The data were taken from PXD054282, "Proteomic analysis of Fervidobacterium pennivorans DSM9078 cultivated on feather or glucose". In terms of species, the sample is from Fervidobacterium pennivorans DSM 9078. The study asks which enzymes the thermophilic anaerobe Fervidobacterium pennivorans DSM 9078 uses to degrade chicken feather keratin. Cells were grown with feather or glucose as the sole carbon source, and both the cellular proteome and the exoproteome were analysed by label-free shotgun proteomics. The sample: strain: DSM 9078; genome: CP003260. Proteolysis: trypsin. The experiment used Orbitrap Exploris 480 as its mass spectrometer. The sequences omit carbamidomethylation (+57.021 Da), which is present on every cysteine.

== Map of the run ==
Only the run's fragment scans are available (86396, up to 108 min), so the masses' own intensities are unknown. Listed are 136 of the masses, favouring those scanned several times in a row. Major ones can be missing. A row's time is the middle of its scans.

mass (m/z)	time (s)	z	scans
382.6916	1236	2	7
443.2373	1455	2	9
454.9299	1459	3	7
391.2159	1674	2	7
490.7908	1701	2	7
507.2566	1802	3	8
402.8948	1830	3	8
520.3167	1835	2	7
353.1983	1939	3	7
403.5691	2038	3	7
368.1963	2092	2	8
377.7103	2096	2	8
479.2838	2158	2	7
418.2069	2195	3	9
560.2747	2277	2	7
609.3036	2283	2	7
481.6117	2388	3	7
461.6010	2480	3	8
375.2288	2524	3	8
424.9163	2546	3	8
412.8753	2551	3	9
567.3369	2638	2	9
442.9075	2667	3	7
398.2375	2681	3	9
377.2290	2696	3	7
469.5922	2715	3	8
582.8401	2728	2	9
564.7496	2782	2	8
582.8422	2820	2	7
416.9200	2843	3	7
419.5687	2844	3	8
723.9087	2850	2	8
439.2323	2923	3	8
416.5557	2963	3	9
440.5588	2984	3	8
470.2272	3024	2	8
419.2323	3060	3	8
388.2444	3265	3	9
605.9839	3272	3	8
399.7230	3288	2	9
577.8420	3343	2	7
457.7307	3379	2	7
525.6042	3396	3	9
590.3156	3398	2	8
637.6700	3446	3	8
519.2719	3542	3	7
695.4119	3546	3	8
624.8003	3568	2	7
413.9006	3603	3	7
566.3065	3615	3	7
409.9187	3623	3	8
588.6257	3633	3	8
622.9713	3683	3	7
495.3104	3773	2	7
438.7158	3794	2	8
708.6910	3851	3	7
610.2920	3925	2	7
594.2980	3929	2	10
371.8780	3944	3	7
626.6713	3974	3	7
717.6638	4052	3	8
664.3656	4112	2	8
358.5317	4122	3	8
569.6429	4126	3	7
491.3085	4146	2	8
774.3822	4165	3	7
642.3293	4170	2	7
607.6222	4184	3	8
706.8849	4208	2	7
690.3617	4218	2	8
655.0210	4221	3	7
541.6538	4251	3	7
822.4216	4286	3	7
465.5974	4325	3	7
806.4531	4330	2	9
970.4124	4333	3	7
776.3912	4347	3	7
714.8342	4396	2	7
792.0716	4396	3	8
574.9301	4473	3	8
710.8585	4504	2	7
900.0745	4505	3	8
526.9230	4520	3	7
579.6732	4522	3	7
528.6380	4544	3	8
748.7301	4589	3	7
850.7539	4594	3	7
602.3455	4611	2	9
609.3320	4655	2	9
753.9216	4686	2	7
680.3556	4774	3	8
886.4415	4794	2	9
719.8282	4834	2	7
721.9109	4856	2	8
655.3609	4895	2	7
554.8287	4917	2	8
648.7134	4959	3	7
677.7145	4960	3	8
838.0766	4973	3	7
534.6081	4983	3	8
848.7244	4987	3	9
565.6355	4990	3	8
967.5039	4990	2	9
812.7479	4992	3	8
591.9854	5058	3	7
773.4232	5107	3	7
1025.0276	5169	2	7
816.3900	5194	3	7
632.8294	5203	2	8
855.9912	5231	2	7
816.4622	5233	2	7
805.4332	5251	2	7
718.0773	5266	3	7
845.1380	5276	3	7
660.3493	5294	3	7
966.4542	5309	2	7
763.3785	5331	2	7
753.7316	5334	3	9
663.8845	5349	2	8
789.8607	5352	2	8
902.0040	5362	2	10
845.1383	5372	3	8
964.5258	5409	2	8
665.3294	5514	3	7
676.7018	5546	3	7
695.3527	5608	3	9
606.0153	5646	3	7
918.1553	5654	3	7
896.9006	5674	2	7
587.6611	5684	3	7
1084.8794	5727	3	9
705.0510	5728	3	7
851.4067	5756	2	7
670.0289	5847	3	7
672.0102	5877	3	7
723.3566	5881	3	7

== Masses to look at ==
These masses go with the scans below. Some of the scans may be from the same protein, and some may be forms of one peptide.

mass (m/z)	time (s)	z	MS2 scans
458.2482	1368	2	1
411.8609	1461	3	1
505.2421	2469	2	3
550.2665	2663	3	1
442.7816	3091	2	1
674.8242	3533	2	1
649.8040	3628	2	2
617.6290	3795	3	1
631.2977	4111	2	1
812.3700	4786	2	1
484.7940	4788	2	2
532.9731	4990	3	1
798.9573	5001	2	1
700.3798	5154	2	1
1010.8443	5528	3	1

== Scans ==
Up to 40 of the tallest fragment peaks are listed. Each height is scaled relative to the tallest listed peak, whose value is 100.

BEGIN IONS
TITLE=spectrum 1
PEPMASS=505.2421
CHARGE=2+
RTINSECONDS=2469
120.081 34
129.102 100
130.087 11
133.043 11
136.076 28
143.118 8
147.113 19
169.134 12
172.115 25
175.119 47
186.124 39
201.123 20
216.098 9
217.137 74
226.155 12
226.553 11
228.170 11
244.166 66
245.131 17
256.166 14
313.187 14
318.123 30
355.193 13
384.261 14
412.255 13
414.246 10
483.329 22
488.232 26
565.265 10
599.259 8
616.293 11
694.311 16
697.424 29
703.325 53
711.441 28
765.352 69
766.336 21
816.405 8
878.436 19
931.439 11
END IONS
What each peak is:
* 120.081 = immonium F
* 175.119 = y1
* 217.137 = a2
* 245.131 = b2
* 694.311 = y5
* 765.352 = y6
* 878.436 = y7
Likeliest peptide: MLAEQFDR [very high, 99%]
From: Serine phosphatase RsbU, regulator of sigma subunit (Ferpe_0331, H9UAC9)
Further peaks fit a co-eluting peptide: VKGVVVDISQDEPK (3+), giving y1 147.113, b2 228.170, y2 244.166, b4 384.261, b5 483.329, y4 488.232, y5 616.293, b7 697.424, y6 703.325, y7 816.405, y8 931.439

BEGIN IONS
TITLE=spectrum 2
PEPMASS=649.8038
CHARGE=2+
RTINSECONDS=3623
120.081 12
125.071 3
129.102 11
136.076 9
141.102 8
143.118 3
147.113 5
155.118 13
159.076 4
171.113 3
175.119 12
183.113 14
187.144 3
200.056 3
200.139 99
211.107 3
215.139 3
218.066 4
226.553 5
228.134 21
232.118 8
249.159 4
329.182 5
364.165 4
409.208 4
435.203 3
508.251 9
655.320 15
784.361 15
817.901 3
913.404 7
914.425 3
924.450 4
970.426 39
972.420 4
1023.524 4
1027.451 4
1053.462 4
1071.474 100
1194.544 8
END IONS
What each peak is:
* 120.081 = immonium F
* 159.076 = internal TG
* 175.119 = y1
* 187.144 = internal IT-CO
* 200.139 = a2
* 211.107 = b2-NH3
* 215.139 = internal IT
* 228.134 = b2
* 329.182 = b3
* 508.251 = y4
* 655.320 = y5
* 784.361 = y6
* 913.404 = y7
* 970.426 = y8
* 1053.462 = y9-H2O
* 1071.474 = y9
Likeliest peptide: NITGEEFGFER [very high, 99%]
From: Serine phosphatase RsbU, regulator of sigma subunit (Ferpe_0331, H9UAC9)

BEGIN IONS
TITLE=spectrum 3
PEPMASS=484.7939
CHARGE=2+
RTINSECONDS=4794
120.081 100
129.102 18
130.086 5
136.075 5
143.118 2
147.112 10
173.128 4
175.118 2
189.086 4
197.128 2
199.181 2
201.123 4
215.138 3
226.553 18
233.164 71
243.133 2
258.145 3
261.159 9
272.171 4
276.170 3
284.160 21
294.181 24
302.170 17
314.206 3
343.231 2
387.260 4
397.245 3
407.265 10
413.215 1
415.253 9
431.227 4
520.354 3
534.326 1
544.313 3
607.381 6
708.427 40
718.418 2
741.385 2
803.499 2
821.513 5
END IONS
What each peak is:
* 120.081 = immonium F
* 129.102 = y1-H2O
* 130.086 = y1-NH3
* 147.112 = y1
* 173.128 = internal SI-CO
* 189.086 = internal TS
* 197.128 = internal IT-H2O
* 201.123 = internal SI
* 215.138 = internal IT
* 233.164 = a2
* 261.159 = b2
* 276.170 = y2-H2O
* 284.160 = internal ITS-H2O
* 294.181 = y2
* 302.170 = internal ITS
* 314.206 = internal SII
* 407.265 = y3
* 415.253 = internal ITSI
* 431.227 = b4-H2O
* 520.354 = y4
* 544.313 = b5-H2O
* 607.381 = y5
* 708.427 = y6
* 803.499 = y7-H2O
* 821.513 = y7
Likeliest peptide: FITSIIFK [very high, 99%]
From: Serine phosphatase RsbU, regulator of sigma subunit (Ferpe_0331, H9UAC9)

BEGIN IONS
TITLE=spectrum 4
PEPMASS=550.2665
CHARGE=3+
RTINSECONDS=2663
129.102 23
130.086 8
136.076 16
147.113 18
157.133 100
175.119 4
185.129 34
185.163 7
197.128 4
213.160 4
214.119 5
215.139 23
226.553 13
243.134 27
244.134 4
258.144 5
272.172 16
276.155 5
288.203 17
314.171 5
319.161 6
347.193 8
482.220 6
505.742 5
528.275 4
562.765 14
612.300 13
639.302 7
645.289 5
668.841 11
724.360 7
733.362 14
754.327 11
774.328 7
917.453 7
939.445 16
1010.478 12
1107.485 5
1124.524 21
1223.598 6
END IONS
What each peak is:
* 129.102 = y1-H2O
* 130.086 = y1-NH3
* 136.076 = immonium Y
* 147.113 = y1
* 319.161 = y3
* 482.220 = y4
* 645.289 = y5
* 774.328 = y6
Likeliest peptide: INDKQYLEYYGDK [high, 90%]
From: Serine phosphatase RsbU, regulator of sigma subunit (Ferpe_0331, H9UAC9)

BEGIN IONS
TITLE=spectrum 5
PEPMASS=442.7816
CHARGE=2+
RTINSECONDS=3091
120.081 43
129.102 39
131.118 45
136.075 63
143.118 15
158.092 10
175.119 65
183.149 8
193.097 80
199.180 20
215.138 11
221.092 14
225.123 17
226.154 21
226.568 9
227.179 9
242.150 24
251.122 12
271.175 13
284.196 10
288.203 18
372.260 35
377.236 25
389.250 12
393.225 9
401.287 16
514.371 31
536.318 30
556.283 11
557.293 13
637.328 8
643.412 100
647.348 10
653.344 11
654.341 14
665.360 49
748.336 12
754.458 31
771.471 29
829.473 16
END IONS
What each peak is:
* 158.092 = y1-NH3
* 175.119 = y1
* 225.123 = b2-NH3
* 242.150 = b2
* 271.175 = y2-NH3
* 288.203 = y2
* 377.236 = y6-H2O^2
* 401.287 = y3
* 514.371 = y4
* 643.412 = y5
* 771.471 = y6
Likeliest peptide: LQELIIR [very high, 99%]
From: Serine phosphatase RsbU, regulator of sigma subunit (Ferpe_0331, H9UAC9)

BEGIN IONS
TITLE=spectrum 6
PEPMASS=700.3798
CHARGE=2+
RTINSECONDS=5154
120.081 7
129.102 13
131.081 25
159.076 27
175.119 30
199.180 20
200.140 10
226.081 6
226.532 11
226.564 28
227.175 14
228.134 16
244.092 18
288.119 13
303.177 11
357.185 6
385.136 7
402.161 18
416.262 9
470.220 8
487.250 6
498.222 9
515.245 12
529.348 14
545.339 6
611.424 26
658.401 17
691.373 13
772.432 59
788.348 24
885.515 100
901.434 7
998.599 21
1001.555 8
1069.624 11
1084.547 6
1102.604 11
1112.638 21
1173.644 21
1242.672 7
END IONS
What each peak is:
* 131.081 = a2
* 159.076 = b2
* 175.119 = y1
* 199.180 = internal II-CO
* 200.140 = internal NI-CO
* 226.081 = internal EN-H2O
* 227.175 = internal II
* 228.134 = internal NI
* 244.092 = internal EN
* 288.119 = b3
* 303.177 = y2
* 385.136 = b4-NH3
* 402.161 = b4
* 416.262 = y3
* 487.250 = a5
* 498.222 = b5-NH3
* 515.245 = b5
* 529.348 = y4
* 691.373 = prec-H2O^2
* 772.432 = y6
* 885.515 = y7
* 998.599 = y8
* 1112.638 = y9
Likeliest peptide: SAENIINELIQR [very high, 99%]
From: Serine phosphatase RsbU, regulator of sigma subunit (Ferpe_0331, H9UAC9)

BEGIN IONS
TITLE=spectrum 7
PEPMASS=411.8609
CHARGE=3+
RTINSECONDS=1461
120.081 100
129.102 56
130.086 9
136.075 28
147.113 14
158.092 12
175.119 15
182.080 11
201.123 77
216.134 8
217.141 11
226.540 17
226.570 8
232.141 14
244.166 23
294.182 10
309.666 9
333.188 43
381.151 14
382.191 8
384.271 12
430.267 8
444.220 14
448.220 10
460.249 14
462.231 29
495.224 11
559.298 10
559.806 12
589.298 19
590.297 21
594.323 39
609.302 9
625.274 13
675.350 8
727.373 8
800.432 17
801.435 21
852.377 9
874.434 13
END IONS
What each peak is:
* 120.081 = immonium F
* 158.092 = y1-NH3
* 175.119 = y1
* 232.141 = y2
* 333.188 = y3
* 381.151 = internal HQD
* 382.191 = b3
* 444.220 = y4-H2O
* 462.231 = y4
* 495.224 = y8^2
* 609.302 = y5
* 625.274 = b5
* 852.377 = y7
Likeliest peptide: MIHQDFETGR [very high, 99%]
From: Serine phosphatase RsbU, regulator of sigma subunit (Ferpe_0331, H9UAC9)

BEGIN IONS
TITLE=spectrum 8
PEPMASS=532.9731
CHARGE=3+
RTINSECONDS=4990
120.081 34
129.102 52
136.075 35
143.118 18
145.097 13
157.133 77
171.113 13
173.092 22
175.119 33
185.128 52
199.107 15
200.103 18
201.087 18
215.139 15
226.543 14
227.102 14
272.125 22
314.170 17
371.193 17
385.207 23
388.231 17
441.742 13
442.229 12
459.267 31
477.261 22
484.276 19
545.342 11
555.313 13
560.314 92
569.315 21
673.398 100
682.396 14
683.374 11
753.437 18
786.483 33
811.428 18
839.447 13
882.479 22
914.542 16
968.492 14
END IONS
What each peak is:
* 143.118 = internal AV-CO
* 145.097 = internal TA-CO
* 157.133 = a2
* 171.113 = internal AV
* 173.092 = internal TA
* 175.119 = y1
* 185.128 = b2
* 200.103 = internal AQ
* 201.087 = internal AE
* 215.139 = internal LT
* 272.125 = internal AEA
* 314.170 = b3
* 371.193 = internal AEAV
* 385.207 = b4
* 388.231 = y3
* 459.267 = y4
* 484.276 = b5
* 555.313 = b6
* 560.314 = y5
* 673.398 = y6
* 683.374 = b7
* 786.483 = y7
* 811.428 = b8
* 914.542 = y8
Likeliest peptide: IAEAVAQQILTAVNR [very high, 99%]
From: Serine phosphatase RsbU, regulator of sigma subunit (Ferpe_0331, H9UAC9)

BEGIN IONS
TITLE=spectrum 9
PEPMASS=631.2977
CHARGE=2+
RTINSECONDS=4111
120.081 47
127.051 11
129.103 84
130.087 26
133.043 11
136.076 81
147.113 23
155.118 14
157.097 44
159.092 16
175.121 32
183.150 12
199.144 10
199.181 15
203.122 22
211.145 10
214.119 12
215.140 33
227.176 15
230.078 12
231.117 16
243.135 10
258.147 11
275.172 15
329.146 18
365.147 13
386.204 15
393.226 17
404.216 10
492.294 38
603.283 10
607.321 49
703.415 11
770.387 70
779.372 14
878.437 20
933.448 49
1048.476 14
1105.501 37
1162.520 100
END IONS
What each peak is:
* 120.081 = immonium F
* 129.103 = a2
* 136.076 = immonium Y
* 157.097 = b2
* 175.121 = y1
* 214.119 = b3
* 230.078 = internal GGD
* 329.146 = b4
* 393.226 = y3
* 492.294 = y4
* 607.321 = y5
* 770.387 = y6
* 933.448 = y7
* 1048.476 = y8
* 1105.501 = y9
* 1162.520 = y10
Likeliest peptide: VGGDYYDVFAR [very high, 99%]
From: Serine phosphatase RsbU, regulator of sigma subunit (Ferpe_0331, H9UAC9)

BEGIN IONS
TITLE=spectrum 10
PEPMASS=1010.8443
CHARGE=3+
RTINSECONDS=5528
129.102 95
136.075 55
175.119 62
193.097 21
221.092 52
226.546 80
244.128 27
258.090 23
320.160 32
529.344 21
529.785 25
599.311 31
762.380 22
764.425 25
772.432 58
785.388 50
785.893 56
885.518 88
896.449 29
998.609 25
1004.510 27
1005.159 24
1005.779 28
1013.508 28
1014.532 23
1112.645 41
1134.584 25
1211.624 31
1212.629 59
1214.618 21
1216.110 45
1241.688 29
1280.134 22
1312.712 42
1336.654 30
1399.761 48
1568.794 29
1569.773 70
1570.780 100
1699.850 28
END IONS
What each peak is:
* 136.075 = immonium Y
* 175.119 = y1
* 193.097 = internal YG-CO
* 221.092 = internal YG
* 244.128 = internal DK
* 529.344 = y4
* 599.311 = b5
* 762.380 = b6
* 764.425 = y13^2
* 772.432 = y6
* 885.518 = y7
* 998.609 = y8
* 1004.510 = b8
* 1013.508 = y17^2
* 1112.645 = y9
* 1134.584 = y19^2
* 1216.110 = y20^2
* 1241.688 = y10
* 1280.134 = y21^2
* 1312.712 = y11
* 1399.761 = y12
Likeliest peptide: INDKQYLEYYGDKSAENIINELIQR at M+1 [very high, 99%]
From: Serine phosphatase RsbU, regulator of sigma subunit (Ferpe_0331, H9UAC9)

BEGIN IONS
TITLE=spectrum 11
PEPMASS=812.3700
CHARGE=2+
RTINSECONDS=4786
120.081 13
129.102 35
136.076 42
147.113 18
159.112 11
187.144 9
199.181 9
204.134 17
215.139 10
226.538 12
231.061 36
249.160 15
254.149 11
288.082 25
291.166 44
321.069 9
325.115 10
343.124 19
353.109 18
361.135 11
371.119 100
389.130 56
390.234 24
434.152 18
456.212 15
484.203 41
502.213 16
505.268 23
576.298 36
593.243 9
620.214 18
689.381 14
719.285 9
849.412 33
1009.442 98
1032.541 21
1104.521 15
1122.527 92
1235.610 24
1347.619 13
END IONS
What each peak is:
* 129.102 = y1-H2O
* 147.113 = y1
* 187.144 = internal TI-CO
* 204.134 = y2
* 215.139 = internal TI
* 231.061 = b2
* 288.082 = b3
* 291.166 = y3
* 321.069 = internal CC
* 361.135 = a4
* 371.119 = b4-H2O
* 389.130 = b4
* 390.234 = y4
* 434.152 = internal ICC
* 484.203 = b5-H2O
* 502.213 = b5
* 576.298 = y6
* 689.381 = y7
* 849.412 = y8
* 1009.442 = y9
* 1104.521 = y10-H2O
* 1122.527 = y10
* 1235.610 = y11
Likeliest peptide: DDGTIICCIADVSGK [very high, 99%]
From: Serine phosphatase RsbU, regulator of sigma subunit (Ferpe_0331, H9UAC9)

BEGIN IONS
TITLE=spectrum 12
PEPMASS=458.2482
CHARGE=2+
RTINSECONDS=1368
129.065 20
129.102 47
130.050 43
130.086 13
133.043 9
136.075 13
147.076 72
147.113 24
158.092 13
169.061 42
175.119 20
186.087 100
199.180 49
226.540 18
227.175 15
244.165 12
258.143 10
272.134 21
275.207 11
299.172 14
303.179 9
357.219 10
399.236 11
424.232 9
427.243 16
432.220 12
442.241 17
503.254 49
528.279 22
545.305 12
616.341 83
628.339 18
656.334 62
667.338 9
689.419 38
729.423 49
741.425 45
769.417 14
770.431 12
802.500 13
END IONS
What each peak is:
* 129.065 = y1-H2O
* 130.050 = y1-NH3
* 147.076 = y1
* 399.236 = b3
* 528.279 = b4
* 628.339 = a5
* 656.334 = b5
* 741.425 = a6
* 769.417 = b6
Likeliest peptide: RLEEQIQ [high, 90%]
From: Serine phosphatase RsbU, regulator of sigma subunit (Ferpe_0331, H9UAC9)

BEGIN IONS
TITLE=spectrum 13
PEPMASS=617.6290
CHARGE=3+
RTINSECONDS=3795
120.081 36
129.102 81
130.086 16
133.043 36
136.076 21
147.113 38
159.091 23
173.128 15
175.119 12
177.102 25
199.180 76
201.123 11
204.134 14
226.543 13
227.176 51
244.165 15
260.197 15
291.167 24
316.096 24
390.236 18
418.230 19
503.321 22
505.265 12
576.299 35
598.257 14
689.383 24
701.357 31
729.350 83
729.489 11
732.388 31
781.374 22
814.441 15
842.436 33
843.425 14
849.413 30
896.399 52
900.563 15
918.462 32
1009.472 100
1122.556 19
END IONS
Against scan 11, this peptide measures about 227.14 Da heavier. The peaks in common include scan 11's y1, y2, y3, y4, y6, y7 and y8. Shifted by that mass: scan 11's b5 to 729.350 (b7 here).
What each peak is:
* 129.102 = y1-H2O
* 130.086 = y1-NH3
* 133.043 = immonium C(cam)
* 147.113 = y1
* 204.134 = y2
* 291.167 = y3
* 390.236 = y4
* 505.265 = y5
* 576.299 = y6
* 598.257 = b6-H2O
* 689.383 = y7
* 701.357 = a7
* 729.350 = b7
* 814.441 = a8
* 842.436 = b8
* 849.413 = y8
Likeliest peptide: ARDDGTIICCIADVSGK [very high, 99%]
From: Serine phosphatase RsbU, regulator of sigma subunit (Ferpe_0331, H9UAC9)

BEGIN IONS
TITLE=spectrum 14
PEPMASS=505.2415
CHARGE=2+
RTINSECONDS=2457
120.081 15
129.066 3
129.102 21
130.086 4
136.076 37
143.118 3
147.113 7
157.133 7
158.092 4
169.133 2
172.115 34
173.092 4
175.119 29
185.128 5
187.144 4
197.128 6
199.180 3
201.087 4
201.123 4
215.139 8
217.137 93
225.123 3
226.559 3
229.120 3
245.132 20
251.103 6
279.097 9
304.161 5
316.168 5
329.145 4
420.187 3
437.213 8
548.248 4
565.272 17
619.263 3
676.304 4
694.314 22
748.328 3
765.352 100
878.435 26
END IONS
The same precursor as scan 1 and at about the same time. Shared peaks include that scan's b2, y1, y5, y6 and y7.
What each peak is:
* 120.081 = immonium F
* 157.133 = internal LA-CO
* 158.092 = y1-NH3
* 173.092 = internal AE-CO
* 175.119 = y1
* 185.128 = internal LA
* 201.087 = internal AE
* 217.137 = a2
* 245.132 = b2
* 316.168 = b3
* 329.145 = internal AEQ
* 420.187 = y3-NH3
* 437.213 = y3
* 548.248 = y4-NH3
* 565.272 = y4
* 676.304 = y5-H2O
* 694.314 = y5
* 748.328 = y6-NH3
* 765.352 = y6
* 878.435 = y7
Likeliest peptide: MLAEQFDR [very high, 99%]
From: Serine phosphatase RsbU, regulator of sigma subunit (Ferpe_0331, H9UAC9)

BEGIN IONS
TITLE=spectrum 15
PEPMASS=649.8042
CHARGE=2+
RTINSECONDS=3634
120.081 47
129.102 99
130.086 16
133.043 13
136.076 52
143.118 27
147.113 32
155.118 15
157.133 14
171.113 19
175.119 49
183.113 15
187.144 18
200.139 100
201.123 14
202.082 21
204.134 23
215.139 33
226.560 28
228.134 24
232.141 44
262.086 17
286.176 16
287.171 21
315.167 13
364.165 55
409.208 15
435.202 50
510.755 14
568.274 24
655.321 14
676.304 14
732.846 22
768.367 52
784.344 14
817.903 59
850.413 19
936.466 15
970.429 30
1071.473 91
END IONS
Same precursor as scan 2 and at about the same time. The peaks in common include that scan's b2, y1, y5, y8 and y9.
What each peak is:
* 120.081 = immonium F
* 175.119 = y1
* 200.139 = a2
* 228.134 = b2
* 655.321 = y5
* 970.429 = y8
* 1071.473 = y9
Likeliest peptide: NITGEEFGFER [high, 90%]
From: Serine phosphatase RsbU, regulator of sigma subunit (Ferpe_0331, H9UAC9)

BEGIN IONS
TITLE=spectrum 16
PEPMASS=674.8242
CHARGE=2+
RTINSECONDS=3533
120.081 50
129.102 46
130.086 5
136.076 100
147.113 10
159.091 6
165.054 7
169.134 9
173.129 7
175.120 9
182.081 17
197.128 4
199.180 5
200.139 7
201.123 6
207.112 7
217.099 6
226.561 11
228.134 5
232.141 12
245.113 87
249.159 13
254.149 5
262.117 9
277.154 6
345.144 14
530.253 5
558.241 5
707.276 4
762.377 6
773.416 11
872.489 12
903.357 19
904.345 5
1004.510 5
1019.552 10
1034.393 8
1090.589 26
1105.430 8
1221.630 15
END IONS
What each peak is:
* 136.076 = immonium Y
* 182.081 = y1
* 200.139 = a2
* 228.134 = b2
* 345.144 = y2
* 762.377 = b6
* 1004.510 = b8
Likeliest peptide: INDKQYLEYY [moderate, 75%]
From: Serine phosphatase RsbU, regulator of sigma subunit (Ferpe_0331, H9UAC9), if the peptide is right

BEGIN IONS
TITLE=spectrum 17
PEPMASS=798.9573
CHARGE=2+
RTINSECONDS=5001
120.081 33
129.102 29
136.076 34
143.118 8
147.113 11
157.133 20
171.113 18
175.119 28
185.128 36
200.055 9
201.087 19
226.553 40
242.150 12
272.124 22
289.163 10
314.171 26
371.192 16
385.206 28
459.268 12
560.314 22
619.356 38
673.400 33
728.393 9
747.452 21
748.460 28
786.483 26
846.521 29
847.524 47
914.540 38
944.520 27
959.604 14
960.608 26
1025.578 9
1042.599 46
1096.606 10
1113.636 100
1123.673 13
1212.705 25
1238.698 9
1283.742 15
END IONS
Same neutral mass as scan 8, in a different charge state and at about the same time. The peaks in common include scan 8's b3, b4, y1, y4, y5, y6, y7 and y8.
What each peak is:
* 143.118 = internal AV-CO
* 157.133 = a2
* 171.113 = internal AV
* 175.119 = y1
* 185.128 = b2
* 201.087 = internal AE
* 242.150 = internal QI
* 272.124 = internal AEA
* 289.163 = y2
* 314.171 = b3
* 371.192 = internal AEAV
* 385.206 = b4
* 459.268 = y4
* 560.314 = y5
* 673.400 = y6
* 786.483 = y7
* 914.540 = y8
* 1025.578 = y9-NH3
* 1042.599 = y9
* 1096.606 = y10-NH3
* 1113.636 = y10
* 1212.705 = y11
* 1283.742 = y12
Likeliest peptide: IAEAVAQQILTAVNR [very high, 99%]
From: Serine phosphatase RsbU, regulator of sigma subunit (Ferpe_0331, H9UAC9)

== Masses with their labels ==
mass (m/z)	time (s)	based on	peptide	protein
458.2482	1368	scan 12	RLEEQIQ	Serine phosphatase RsbU, regulator of sigma subunit (H9UAC9)
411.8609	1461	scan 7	MIHQDFETGR	Serine phosphatase RsbU, regulator of sigma subunit (H9UAC9)
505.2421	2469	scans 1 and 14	MLAEQFDR	Serine phosphatase RsbU, regulator of sigma subunit (H9UAC9)
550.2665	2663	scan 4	INDKQYLEYYGDK	Serine phosphatase RsbU, regulator of sigma subunit (H9UAC9)
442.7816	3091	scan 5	LQELIIR	Serine phosphatase RsbU, regulator of sigma subunit (H9UAC9)
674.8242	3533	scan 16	INDKQYLEYY (uncertain)	Serine phosphatase RsbU, regulator of sigma subunit (H9UAC9), if the peptide is right
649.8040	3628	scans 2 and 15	NITGEEFGFER	Serine phosphatase RsbU, regulator of sigma subunit (H9UAC9)
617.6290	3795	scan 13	ARDDGTIICCIADVSGK	Serine phosphatase RsbU, regulator of sigma subunit (H9UAC9)
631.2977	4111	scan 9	VGGDYYDVFAR	Serine phosphatase RsbU, regulator of sigma subunit (H9UAC9)
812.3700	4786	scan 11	DDGTIICCIADVSGK	Serine phosphatase RsbU, regulator of sigma subunit (H9UAC9)
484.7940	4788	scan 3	FITSIIFK	Serine phosphatase RsbU, regulator of sigma subunit (H9UAC9)
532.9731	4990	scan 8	IAEAVAQQILTAVNR	Serine phosphatase RsbU, regulator of sigma subunit (H9UAC9)
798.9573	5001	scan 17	IAEAVAQQILTAVNR	Serine phosphatase RsbU, regulator of sigma subunit (H9UAC9)
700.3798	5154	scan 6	SAENIINELIQR	Serine phosphatase RsbU, regulator of sigma subunit (H9UAC9)
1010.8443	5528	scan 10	INDKQYLEYYGDKSAENIINELIQR at M+1	Serine phosphatase RsbU, regulator of sigma subunit (H9UAC9)

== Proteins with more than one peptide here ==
- Scans 1, 2, 3, 4, 5, 6, 7, 8, 9, 10, 11, 12, 13, 14, 15 and 17: 13 peptides of Serine phosphatase RsbU, regulator of sigma subunit (Ferpe_0331, H9UAC9). These scans cover residues 126-150, 202-216, 228-234, 266-291, 318-343 and 411-428 of its 466 residues. Scan 16 may belong here too.